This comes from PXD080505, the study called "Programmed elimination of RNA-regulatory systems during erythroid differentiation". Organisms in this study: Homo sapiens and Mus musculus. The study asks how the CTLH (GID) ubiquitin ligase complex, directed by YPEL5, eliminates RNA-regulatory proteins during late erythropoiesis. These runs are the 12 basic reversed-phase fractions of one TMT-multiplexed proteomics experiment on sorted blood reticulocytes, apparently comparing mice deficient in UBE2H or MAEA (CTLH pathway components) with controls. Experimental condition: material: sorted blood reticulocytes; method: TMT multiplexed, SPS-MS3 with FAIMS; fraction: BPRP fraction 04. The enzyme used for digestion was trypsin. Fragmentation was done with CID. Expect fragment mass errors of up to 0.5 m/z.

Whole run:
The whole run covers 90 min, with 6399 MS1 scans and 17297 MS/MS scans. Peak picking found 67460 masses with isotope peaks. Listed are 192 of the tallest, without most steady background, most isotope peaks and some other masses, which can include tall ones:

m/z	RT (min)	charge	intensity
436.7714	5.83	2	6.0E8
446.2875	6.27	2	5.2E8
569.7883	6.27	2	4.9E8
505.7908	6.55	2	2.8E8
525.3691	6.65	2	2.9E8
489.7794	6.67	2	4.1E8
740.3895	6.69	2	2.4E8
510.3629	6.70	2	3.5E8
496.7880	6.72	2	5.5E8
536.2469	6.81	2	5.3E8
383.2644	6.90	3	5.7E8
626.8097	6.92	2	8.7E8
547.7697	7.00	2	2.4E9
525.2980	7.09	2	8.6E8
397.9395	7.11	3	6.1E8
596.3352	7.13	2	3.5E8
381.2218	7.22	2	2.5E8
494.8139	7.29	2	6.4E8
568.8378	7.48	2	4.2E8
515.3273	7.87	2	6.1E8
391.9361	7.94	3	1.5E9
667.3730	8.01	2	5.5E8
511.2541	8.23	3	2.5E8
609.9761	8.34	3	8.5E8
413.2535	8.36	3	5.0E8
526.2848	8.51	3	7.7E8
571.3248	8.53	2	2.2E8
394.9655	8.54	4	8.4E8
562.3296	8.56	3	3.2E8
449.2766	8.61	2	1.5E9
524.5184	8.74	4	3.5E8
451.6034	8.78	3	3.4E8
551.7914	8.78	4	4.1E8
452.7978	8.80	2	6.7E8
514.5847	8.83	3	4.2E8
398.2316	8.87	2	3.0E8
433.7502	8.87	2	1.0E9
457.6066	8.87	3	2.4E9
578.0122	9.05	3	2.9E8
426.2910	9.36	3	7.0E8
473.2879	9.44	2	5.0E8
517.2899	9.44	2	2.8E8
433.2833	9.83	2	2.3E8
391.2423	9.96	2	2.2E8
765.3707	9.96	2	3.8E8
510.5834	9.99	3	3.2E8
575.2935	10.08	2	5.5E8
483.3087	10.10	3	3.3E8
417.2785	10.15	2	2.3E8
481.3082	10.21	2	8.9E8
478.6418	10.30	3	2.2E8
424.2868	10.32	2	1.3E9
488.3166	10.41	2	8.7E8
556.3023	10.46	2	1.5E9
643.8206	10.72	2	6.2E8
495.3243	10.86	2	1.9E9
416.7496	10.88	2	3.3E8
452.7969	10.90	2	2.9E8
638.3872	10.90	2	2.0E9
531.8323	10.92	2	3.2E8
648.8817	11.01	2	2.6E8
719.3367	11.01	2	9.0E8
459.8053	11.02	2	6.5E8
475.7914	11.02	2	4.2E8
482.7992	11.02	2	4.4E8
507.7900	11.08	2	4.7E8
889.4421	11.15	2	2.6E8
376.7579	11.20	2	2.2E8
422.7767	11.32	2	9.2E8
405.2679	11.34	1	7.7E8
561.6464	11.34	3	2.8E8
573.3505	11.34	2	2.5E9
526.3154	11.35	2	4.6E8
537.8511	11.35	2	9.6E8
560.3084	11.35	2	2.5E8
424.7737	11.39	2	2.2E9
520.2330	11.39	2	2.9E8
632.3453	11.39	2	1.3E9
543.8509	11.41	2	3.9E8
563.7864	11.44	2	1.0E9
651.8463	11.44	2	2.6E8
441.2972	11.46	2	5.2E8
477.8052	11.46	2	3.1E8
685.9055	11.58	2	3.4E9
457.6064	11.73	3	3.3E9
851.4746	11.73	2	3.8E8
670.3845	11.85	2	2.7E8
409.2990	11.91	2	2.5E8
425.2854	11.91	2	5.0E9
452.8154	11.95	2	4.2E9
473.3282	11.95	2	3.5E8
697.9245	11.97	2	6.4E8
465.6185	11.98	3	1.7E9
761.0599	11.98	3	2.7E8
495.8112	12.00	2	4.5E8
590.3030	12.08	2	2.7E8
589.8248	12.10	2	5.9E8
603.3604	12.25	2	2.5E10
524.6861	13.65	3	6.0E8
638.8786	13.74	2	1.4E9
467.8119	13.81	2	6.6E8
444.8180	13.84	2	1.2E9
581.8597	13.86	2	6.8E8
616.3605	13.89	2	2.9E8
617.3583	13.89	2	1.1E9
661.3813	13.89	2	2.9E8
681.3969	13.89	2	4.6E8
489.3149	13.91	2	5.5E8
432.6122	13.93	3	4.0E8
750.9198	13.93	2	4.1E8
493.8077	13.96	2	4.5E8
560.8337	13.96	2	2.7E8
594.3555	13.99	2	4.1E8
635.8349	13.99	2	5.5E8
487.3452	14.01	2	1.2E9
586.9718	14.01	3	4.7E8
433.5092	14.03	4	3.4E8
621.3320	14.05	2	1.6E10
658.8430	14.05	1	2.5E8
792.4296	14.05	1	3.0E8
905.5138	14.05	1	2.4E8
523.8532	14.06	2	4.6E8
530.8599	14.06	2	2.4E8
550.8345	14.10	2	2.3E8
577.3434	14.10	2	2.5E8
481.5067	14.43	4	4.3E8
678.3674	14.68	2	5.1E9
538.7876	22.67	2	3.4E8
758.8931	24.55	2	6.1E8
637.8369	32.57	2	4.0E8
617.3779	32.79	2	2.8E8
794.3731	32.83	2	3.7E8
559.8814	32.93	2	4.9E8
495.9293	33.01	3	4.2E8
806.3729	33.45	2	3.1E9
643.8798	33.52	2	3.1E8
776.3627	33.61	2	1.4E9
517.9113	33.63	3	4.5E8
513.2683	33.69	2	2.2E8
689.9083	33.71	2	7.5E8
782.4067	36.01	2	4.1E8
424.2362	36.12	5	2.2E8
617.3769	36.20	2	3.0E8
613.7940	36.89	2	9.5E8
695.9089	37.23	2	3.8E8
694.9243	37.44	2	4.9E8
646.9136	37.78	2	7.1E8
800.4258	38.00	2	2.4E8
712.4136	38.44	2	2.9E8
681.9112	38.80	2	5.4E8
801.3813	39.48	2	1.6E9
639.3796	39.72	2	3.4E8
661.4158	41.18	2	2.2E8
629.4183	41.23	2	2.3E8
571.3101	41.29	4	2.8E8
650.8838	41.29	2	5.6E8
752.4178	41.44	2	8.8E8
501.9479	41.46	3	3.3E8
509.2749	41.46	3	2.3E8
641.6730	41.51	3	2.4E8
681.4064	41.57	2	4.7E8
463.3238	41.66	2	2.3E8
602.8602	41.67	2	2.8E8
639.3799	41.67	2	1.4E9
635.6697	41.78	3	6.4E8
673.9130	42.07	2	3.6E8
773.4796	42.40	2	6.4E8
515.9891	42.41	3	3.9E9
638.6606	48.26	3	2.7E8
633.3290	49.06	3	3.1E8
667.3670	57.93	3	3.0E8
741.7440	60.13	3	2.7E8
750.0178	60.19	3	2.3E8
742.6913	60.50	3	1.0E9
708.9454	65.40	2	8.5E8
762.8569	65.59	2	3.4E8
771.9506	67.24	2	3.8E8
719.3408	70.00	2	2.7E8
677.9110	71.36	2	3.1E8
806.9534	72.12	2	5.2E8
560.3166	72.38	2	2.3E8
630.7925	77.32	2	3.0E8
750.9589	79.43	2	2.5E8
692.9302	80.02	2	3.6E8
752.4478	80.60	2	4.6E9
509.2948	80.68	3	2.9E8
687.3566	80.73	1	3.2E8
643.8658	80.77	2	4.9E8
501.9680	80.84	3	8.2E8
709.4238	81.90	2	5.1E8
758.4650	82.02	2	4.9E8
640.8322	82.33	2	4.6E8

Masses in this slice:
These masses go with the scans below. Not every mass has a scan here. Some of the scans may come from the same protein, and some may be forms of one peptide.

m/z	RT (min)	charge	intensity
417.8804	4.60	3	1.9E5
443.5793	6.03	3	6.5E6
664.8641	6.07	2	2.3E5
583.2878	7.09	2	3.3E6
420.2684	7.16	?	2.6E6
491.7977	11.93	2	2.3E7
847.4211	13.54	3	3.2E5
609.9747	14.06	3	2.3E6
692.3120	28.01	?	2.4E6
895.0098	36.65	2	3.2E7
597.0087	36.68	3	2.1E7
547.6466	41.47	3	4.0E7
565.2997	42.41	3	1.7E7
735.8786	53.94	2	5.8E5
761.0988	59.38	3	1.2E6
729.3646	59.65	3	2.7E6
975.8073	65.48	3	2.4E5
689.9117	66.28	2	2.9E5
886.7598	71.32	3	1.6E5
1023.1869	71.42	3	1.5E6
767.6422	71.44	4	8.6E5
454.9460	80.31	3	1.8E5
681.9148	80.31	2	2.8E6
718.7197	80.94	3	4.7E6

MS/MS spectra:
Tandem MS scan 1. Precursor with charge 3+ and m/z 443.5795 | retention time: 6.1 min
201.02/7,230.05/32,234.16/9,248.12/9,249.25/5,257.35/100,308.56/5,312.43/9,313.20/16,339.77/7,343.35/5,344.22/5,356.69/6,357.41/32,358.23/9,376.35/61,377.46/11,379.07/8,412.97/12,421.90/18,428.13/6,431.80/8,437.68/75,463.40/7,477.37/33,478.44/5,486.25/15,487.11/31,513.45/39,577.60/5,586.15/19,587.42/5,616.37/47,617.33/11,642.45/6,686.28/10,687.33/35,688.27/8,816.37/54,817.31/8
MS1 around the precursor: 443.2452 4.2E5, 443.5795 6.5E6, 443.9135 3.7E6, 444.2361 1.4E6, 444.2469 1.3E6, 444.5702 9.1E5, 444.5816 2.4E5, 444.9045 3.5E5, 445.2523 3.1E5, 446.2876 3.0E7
What each peak is:
ion	m/z
y1 +K(+229.16)	376.35
y2 +H	513.45
y2++	257.35
y3 +E	642.45
y4++ +A	357.41
y5++ +E	421.90
y6++ +E	486.25
b2 +(+229.16)-QE	487.11
b3 +E	616.37
b4 +A	687.33
b5 +E	816.37
b6++ +H	477.37
y5-H2O++	412.97
p-H2O+++	437.68
y1 13C	377.46
b3 13C	617.33
b4 13C	688.27
b5 13C	817.31
Assignment: (+229.16)-QEEAEHK(+229.16) - 0.99

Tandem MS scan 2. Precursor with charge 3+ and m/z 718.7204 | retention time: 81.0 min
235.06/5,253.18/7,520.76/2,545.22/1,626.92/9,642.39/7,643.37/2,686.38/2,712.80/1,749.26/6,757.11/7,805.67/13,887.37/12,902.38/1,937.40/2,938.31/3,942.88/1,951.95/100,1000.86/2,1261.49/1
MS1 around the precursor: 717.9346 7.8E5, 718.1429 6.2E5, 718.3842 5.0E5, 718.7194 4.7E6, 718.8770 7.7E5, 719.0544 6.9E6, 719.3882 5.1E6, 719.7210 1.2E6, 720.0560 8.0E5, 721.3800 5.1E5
What each peak is:
ion	m/z
y2 +PH	253.18
y4 +YE	545.22
y7 +LMI	902.38
y12++	757.11
b4	642.39
b11++	749.26
b12++ +I	805.67
b13++ +Y	887.37
b14++ +E	951.95
y2-H2O	235.06
b9++ or y10-H2O++	626.92
b4 13C	643.37
Assignment: (+229.16)-AILDIERPDLMIYEPH - 0.90

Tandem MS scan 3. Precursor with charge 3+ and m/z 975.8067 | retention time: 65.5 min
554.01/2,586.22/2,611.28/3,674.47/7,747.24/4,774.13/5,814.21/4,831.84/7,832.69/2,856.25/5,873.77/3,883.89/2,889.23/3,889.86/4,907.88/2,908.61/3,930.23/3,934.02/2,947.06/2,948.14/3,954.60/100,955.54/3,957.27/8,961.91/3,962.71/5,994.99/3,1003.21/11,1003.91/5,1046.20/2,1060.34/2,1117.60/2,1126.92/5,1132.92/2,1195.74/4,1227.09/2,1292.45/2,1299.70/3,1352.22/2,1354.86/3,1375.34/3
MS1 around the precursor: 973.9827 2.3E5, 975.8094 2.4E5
What each peak is:
ion	m/z
y12++	814.21
y15++ +PAE	962.71
y21++	1292.45
b4	674.47
b10	1299.70
b16++	1003.21
Assignment: (+229.16)-IESDAQEPAEPEDDLDIM(+15.99)LGNK(+229.16) with a sodium ion in place of a proton (+21.982 Da); the site is not settled - 0.40 or none of these - 0.60

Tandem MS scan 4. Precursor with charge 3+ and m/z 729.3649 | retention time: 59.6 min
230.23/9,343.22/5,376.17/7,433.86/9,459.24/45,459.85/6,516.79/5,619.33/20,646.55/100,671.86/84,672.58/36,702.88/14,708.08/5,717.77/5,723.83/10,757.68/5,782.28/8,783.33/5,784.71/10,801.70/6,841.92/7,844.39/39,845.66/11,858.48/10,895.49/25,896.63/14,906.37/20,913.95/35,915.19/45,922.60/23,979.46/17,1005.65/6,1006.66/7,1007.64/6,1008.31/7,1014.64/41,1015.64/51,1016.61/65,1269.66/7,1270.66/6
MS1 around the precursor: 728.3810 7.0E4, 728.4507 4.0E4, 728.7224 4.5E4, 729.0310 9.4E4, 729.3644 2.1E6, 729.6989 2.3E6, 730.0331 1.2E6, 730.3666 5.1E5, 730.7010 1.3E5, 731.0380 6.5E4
What each peak is:
ion	m/z
y1 +K(+229.16)	376.17
y4 +GGE	619.33
y5 +Y	782.28
y6 +L	895.49
y7++ +D(+21.98)	516.79
y9++ +FY	671.86
y11++ +GD	757.68
y13++ +NS	858.48
y14++ +Q	922.60
b1 +(+229.16)-I	343.22
b6	844.39
b9++ +FYD(+21.98)	646.55
b10++ +L	702.88
b11++ +Y	784.71
b14++ +GGE	906.37
y6 13C	896.63
Assignment: (+229.16)-IQNSGDFYDLYGGEK(+229.16) plus a sodium ion in place of a proton (+21.982 Da), site not determined - 0.90

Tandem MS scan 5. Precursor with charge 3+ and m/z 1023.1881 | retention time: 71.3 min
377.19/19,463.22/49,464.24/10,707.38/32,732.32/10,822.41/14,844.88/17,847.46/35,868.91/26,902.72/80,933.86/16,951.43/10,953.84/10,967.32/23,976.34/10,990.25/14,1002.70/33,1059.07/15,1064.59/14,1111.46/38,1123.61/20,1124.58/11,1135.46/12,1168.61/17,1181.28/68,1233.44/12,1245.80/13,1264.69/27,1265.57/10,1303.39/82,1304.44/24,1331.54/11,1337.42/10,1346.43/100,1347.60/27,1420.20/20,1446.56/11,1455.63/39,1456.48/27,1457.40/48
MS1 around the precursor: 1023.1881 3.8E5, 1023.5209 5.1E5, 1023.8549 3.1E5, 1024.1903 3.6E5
What each peak is:
ion	m/z
y2 +SK(+229.16)	463.22
y4 +ED	707.38
y5 +D	822.41
y6 +E	951.43
y7 +L	1064.59
y8 +A	1135.46
y9 +E	1264.69
y11++ +K(+229.16)D	868.91
y12++ +E	933.86
y13++ +L	990.25
y15++ +EI	1111.46
y16++ +D	1168.61
y17++ +E	1233.44
y19++ +PE	1346.43
b1 +(+229.16)-F	377.19
b4 +PEE	732.32
b5 +D	847.46
b6 +E	976.34
b9 +ILE	1331.54
b10++ +K(+229.16)	844.88
b11++ +D	902.72
b12++ +E	967.32
b13++ +A	1002.70
b14++ +L	1059.07
b15++ +E	1123.61
b16++ +D	1181.28
b17++ +E	1245.80
b18++ +D	1303.39
y2 13C	464.24
y9 13C	1265.57
Assignment: (+229.16)-FPEEDEILEK(+229.16)DEALEDEDSK(+229.16) - 0.99

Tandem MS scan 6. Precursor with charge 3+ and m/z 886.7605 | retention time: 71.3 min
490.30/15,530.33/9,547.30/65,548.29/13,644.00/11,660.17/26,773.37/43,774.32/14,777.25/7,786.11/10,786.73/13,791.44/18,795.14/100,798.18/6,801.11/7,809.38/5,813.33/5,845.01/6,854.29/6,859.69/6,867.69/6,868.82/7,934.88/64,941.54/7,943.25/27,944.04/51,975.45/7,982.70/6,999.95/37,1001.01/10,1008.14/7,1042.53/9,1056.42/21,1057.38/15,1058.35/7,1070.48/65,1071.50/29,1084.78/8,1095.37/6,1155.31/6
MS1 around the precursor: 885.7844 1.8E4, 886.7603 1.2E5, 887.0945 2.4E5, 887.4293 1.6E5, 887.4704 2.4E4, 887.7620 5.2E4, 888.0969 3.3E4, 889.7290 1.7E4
What each peak is:
ion	m/z
y2 +NK(+229.16)	490.30
y3 +G	547.30
y5 +ML	791.44
y12++	795.14
y13++ +E	859.69
y15++ +PA	943.25
y16++ +E	1008.14
b7	773.37
b9 +PA	941.54
b10 +E	1070.48
b17++	934.88
b18++ +M	999.95
b19++ +L	1056.42
y3-NH3	530.33
y12-H2O++	786.11
b16-H2O++	868.82
a10	1042.53
y3 13C	548.29
b7 13C	774.32
b10 13C	1071.50
Assignment: IESDAQEPAEPEDDLDIMLGNK(+229.16) - 0.90

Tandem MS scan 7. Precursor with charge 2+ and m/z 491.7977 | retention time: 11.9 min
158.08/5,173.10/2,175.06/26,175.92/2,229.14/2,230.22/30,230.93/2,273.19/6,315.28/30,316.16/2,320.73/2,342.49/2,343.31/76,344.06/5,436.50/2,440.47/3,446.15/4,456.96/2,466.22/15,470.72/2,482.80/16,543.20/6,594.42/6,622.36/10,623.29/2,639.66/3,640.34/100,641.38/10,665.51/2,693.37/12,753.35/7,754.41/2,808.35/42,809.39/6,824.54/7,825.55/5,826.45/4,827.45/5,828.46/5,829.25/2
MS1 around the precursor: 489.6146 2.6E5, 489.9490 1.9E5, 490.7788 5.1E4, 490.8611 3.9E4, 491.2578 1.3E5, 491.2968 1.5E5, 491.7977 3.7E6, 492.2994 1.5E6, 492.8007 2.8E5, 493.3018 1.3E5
What each peak is:
ion	m/z
y1 +R	175.06
y4 +GVD	446.15
y5 +P	543.20
y6 +P	640.34
b1 +(+229.16)-L	343.31
b4 +PPG	594.42
b5 +V	693.37
b6 +D	808.35
y1-NH3	158.08
y2-NH3	273.19
y6-H2O	622.36
a1	315.28
p-H2O++	482.80
y6 13C	641.38
b6 13C	809.39
Assignment: (+229.16)-LPPGVDR - 0.98

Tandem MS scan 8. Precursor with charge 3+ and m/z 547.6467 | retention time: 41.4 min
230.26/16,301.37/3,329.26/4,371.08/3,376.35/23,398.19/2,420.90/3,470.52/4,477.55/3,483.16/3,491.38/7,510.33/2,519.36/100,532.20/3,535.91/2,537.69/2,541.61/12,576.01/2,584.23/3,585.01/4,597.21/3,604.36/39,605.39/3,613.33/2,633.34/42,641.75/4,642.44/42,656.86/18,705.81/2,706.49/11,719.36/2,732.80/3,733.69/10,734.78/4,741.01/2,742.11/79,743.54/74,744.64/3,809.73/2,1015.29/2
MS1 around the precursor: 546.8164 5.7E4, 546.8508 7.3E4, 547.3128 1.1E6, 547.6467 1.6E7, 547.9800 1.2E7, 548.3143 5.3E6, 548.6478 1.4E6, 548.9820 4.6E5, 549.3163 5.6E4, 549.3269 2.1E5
What each peak is:
ion	m/z
y1 +K(+229.16)	376.35
y2 +D	491.38
y3 +I	604.36
y5++ +VD(+21.98)	420.90
y6++ +I	477.55
y7++ +Q	541.61
y8++ +S	585.01
y9++ +G	613.33
y10++ +S	656.86
b1 +(+229.16)-V	329.26
b8++	519.36
b10++ +ID	633.34
a1	301.37
y3 13C	605.39
Assignment: (+229.16)-VSGSQIVDIDK(+229.16), carrying a sodium ion in place of a proton (+21.982 Da) at an undetermined site - 0.90

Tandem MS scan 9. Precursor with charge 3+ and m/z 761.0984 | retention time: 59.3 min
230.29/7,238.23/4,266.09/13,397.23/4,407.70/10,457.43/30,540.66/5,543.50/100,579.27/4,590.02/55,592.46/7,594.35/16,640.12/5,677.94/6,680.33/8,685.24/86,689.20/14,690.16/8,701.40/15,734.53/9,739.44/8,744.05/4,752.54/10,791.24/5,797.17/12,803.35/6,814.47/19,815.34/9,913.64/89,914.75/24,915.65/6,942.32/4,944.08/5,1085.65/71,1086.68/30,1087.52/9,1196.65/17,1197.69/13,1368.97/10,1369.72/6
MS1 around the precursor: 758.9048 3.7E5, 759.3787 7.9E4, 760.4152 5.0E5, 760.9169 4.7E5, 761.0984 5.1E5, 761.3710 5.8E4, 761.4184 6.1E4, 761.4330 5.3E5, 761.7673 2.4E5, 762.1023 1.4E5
What each peak is:
ion	m/z
y3 +ESK(+229.16)	592.46
y4 +P	689.20
y5 +N	803.35
y8 +PGQ	1085.65
y8++	543.50
y11 +PSV	1368.97
y11++	685.24
y12++ +V	734.53
y13++ +L	791.24
b4	701.40
b5 +L	814.47
b5++	407.70
b6 +V	913.64
b9 +PSV	1196.65
b13++	797.17
b9-H2O++	590.02
b6++ or y6-H2O++	457.43
b5 13C	815.34
b6 13C	914.75
y8 13C	1086.68
b9 13C	1197.69
Assignment: (+229.16)-ETQLLVPSVPGQNPESK(+229.16) - 0.90

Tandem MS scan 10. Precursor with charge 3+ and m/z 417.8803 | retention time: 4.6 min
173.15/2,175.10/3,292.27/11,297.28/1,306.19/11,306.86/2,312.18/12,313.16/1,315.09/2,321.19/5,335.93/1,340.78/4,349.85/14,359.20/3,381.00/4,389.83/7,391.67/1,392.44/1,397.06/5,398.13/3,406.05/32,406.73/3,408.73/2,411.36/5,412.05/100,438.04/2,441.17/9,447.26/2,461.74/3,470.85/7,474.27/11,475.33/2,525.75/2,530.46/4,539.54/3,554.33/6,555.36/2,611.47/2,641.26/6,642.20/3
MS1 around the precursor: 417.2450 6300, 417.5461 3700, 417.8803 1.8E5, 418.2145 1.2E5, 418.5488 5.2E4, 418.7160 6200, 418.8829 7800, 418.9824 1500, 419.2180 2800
What each peak is:
ion	m/z
y1 +R	175.10
y2 +H	312.18
y3 +E	441.17
y4 +L	554.33
y5 +S	641.26
y5++	321.19
y6++ +H	389.83
y7++ +D	447.26
b1 +(+229.16)-E	359.20
b2 +D	474.27
b3++ +H	306.19
b4++ +S	349.85
b5++ +L	406.05
b6++ +E	470.85
b6-H2O++	461.74
p-H2O+++	412.05
b2 13C	475.33
y4 13C	555.36
y5 13C	642.20
Assignment: (+229.16)-EDHSLEHR - 0.99

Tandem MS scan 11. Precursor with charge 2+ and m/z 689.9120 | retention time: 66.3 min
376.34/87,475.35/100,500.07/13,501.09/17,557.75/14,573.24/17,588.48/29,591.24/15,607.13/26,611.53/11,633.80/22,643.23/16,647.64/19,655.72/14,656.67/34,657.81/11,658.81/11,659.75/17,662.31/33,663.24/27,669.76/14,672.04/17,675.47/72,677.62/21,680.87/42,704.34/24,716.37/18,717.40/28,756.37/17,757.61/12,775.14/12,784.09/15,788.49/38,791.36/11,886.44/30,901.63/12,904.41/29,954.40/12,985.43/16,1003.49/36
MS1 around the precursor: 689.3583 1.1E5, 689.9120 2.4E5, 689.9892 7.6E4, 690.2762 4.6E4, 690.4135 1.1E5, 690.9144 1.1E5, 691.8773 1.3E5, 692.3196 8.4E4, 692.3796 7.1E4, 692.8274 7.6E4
What each peak is:
ion	m/z
y1 +K(+229.16)	376.34
y2 +V	475.35
y3 +L	588.48
y4 +S	675.47
y5 +L	788.49
y6 +L	901.63
b5	591.24
b6 +L	704.34
b7 +S	791.36
b8 +L	904.41
b9 +V	1003.49
b5-H2O	573.24
b8-H2O	886.44
p-H2O++	680.87
Assignment: TM(+15.99)QTLLSLVK(+229.16) - 0.99

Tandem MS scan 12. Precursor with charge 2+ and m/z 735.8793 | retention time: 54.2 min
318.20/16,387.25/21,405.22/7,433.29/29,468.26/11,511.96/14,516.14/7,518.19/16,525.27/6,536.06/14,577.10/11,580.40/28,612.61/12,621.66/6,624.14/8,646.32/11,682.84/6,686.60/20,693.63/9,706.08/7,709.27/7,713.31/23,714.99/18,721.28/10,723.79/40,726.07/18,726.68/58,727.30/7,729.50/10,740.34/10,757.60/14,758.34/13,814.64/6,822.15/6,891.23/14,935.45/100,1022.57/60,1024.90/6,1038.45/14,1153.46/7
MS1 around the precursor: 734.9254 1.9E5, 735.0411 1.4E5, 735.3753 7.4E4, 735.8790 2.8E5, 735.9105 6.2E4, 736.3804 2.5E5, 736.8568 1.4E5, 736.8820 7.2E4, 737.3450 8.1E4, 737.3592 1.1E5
What each peak is:
ion	m/z
y2 +GK(+229.16)	433.29
y3 +F	580.40
y4 +E	709.27
y6 +PE	935.45
y6++	468.26
y7 +S	1022.57
y7++	511.96
y8 +M	1153.46
y10++ +FA	686.60
b3 +VFA	318.20
b9	1038.45
b5-H2O	518.19
p-H2O++	726.68
Assignment: VFAMSPEEFGK(+229.16) - 0.99

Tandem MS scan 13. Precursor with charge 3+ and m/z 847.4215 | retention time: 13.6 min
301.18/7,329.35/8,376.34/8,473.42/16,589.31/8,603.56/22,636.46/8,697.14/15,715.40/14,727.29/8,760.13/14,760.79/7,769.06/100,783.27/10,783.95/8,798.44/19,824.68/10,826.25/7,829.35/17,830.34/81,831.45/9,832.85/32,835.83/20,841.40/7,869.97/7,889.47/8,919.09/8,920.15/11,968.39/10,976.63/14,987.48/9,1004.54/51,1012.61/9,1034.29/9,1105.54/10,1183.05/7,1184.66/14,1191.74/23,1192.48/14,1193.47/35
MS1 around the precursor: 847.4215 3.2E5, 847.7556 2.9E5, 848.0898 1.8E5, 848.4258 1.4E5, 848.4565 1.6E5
What each peak is: nothing assigned
Assignment: not identified

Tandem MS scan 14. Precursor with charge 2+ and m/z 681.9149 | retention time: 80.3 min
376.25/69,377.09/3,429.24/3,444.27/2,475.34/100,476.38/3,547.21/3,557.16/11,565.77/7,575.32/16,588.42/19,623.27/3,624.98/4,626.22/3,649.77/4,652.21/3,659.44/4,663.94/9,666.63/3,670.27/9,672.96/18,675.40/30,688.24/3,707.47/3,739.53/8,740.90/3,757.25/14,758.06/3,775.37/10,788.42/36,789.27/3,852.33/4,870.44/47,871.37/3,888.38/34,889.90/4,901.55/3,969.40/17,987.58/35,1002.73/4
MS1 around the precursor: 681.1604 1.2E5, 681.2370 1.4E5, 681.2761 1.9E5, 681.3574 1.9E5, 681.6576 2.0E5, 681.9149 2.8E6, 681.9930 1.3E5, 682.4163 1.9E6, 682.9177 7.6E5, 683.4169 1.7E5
Relative to scan 11, the neutral mass is about 15.99 Da lighter. Shared peaks include scan 11's y1, y2, y3, y4, y5 and y6. Moved by the same mass: that scan's b5 to 575.32, b6 to 688.24, b7 to 775.37, b8 to 888.38, b9 to 987.58.
What each peak is:
ion	m/z
y1 +K(+229.16)	376.25
y2 +V	475.34
y3 +L	588.42
y4 +S	675.40
y5 +L	788.42
y6 +L	901.55
y7 +T	1002.73
b5	575.32
b6 +L	688.24
b7 +S	775.37
b8 +L	888.38
b9 +V	987.58
b4-H2O	444.27
b5-H2O	557.16
b6-H2O	670.27
b7-H2O	757.25
b8-H2O	870.44
b9-H2O	969.40
p-H2O++	672.96
y1 13C	377.09
y2 13C	476.38
b7-H2O 13C	758.06
y5 13C	789.27
Assignment: TMQTLLSLVK(+229.16) - 0.99

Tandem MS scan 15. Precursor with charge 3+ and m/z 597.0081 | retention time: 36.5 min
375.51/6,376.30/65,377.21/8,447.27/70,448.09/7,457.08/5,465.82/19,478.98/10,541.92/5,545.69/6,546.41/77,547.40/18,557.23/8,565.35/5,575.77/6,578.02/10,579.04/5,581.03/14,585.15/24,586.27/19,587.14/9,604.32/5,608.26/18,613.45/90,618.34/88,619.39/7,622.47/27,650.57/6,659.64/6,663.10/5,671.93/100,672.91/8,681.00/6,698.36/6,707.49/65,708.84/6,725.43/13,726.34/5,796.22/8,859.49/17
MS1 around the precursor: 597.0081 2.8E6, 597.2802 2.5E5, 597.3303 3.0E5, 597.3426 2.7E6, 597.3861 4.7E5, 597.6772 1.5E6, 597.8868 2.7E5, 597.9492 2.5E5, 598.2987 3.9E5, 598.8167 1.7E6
What each peak is:
ion	m/z
y1 +K(+229.16)	376.30
y2 +A	447.27
y3 +V	546.41
y4 +I	659.64
y7++ +PSS	465.82
b4	618.34
b7 +PGS	859.49
b8++ +P	478.98
b11++ +SSI	622.47
b12++ +V	671.93
b13++ +A	707.49
b11-H2O++	613.45
y1 13C	377.21
y2 13C	448.09
y3 13C	547.40
b4 13C	619.39
Assignment: (+229.16)-DSSVPGSPSSIVAK(+229.16) - 0.90

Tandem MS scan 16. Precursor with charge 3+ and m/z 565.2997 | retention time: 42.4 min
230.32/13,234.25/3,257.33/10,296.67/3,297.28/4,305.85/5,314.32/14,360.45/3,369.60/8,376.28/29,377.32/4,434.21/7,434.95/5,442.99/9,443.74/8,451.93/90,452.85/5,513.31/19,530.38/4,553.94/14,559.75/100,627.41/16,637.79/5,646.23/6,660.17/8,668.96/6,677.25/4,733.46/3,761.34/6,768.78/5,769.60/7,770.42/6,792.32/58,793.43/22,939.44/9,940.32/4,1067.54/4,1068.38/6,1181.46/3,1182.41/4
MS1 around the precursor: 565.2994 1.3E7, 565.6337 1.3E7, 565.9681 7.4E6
What each peak is:
ion	m/z
y1 +K(+229.16)	376.28
y2 +H	513.31
y2++	257.33
y3 +N	627.41
y3++	314.32
y5++ +FQ	451.93
b2 +(+229.16)-WN	530.38
b3 +F	677.25
b4 +D	792.32
b5 +F	939.44
b6 +Q	1067.54
b7 +N	1181.46
b8++ +H	660.17
y1 13C	377.32
b4 13C	793.43
b5 13C	940.32
Assignment: (+229.16)-WNFDFQNHK(+229.16) - 0.99

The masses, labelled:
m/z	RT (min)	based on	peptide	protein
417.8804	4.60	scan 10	(+229.16)-EDHSLEHR	Gabarapl2
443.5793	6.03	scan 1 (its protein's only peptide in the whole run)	(+229.16)-QEEAEHK(+229.16)	Rock2 (or a close relative) (rests on one peptide)
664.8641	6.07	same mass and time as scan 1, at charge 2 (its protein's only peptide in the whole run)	(+229.16)-QEEAEHK(+229.16)	Rock2 (or a close relative) (rests on one peptide)
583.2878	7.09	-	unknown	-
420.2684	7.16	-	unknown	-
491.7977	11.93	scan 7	(+229.16)-LPPGVDR	Dmtn
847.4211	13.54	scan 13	unknown	-
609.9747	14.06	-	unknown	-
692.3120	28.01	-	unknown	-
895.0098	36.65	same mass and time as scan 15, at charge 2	(+229.16)-DSSVPGSPSSIVAK(+229.16)	Dmtn
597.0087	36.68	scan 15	(+229.16)-DSSVPGSPSSIVAK(+229.16)	Dmtn
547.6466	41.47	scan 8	(+229.16)-VSGSQIVDIDK(+229.16) plus a sodium ion in place of a proton (+21.982 Da), site not determined	Gabarapl2
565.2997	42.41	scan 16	(+229.16)-WNFDFQNHK(+229.16)	Cdkn1b
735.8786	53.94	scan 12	VFAMSPEEFGK(+229.16)	Dmtn
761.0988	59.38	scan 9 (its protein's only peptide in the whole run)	(+229.16)-ETQLLVPSVPGQNPESK(+229.16)	Ttf2 (rests on one peptide)
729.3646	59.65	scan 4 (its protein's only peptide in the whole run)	(+229.16)-IQNSGDFYDLYGGEK(+229.16) and a sodium ion in place of a proton (+21.982 Da), position not fixed by the fragments	Ptpn6 (rests on one peptide)
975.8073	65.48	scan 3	(+229.16)-IESDAQEPAEPEDDLDIM(+15.99)LGNK(+229.16) and a sodium ion in place of a proton (+21.982 Da), position not fixed by the fragments (only a guess)	Eif2s2, if the peptide is right
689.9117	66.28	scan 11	TM(+15.99)QTLLSLVK(+229.16)	Hprt1
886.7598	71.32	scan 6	IESDAQEPAEPEDDLDIMLGNK(+229.16)	Eif2s2
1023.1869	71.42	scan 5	(+229.16)-FPEEDEILEK(+229.16)DEALEDEDSK(+229.16)	Eif2s2
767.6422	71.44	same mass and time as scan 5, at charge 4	(+229.16)-FPEEDEILEK(+229.16)DEALEDEDSK(+229.16)	Eif2s2
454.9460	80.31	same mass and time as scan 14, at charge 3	TMQTLLSLVK(+229.16)	Hprt1
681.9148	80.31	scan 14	TMQTLLSLVK(+229.16)	Hprt1
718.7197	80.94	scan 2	(+229.16)-AILDIERPDLMIYEPH	Dmtn

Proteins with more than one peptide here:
- Scans 2, 7, 12 and 15: 4 peptides of Dematin (Dmtn, Q9WV69). These scans cover residues 20-33, 52-67, 358-364 and 379-389 of its 405 residues.
- Scans 5 and 6: 2 peptides of Eukaryotic translation initiation factor 2 subunit 2 (Eif2s2, Q99L45). These scans cover residues 103-124 and 133-152 of its 331 residues. Scan 3 may belong here too.
- Scans 8 and 10: 2 peptides of Gamma-aminobutyric acid receptor-associated protein-like 2 (Gabarapl2, P60521). These scans cover residues 7-14 and 36-46 of its 117 residues.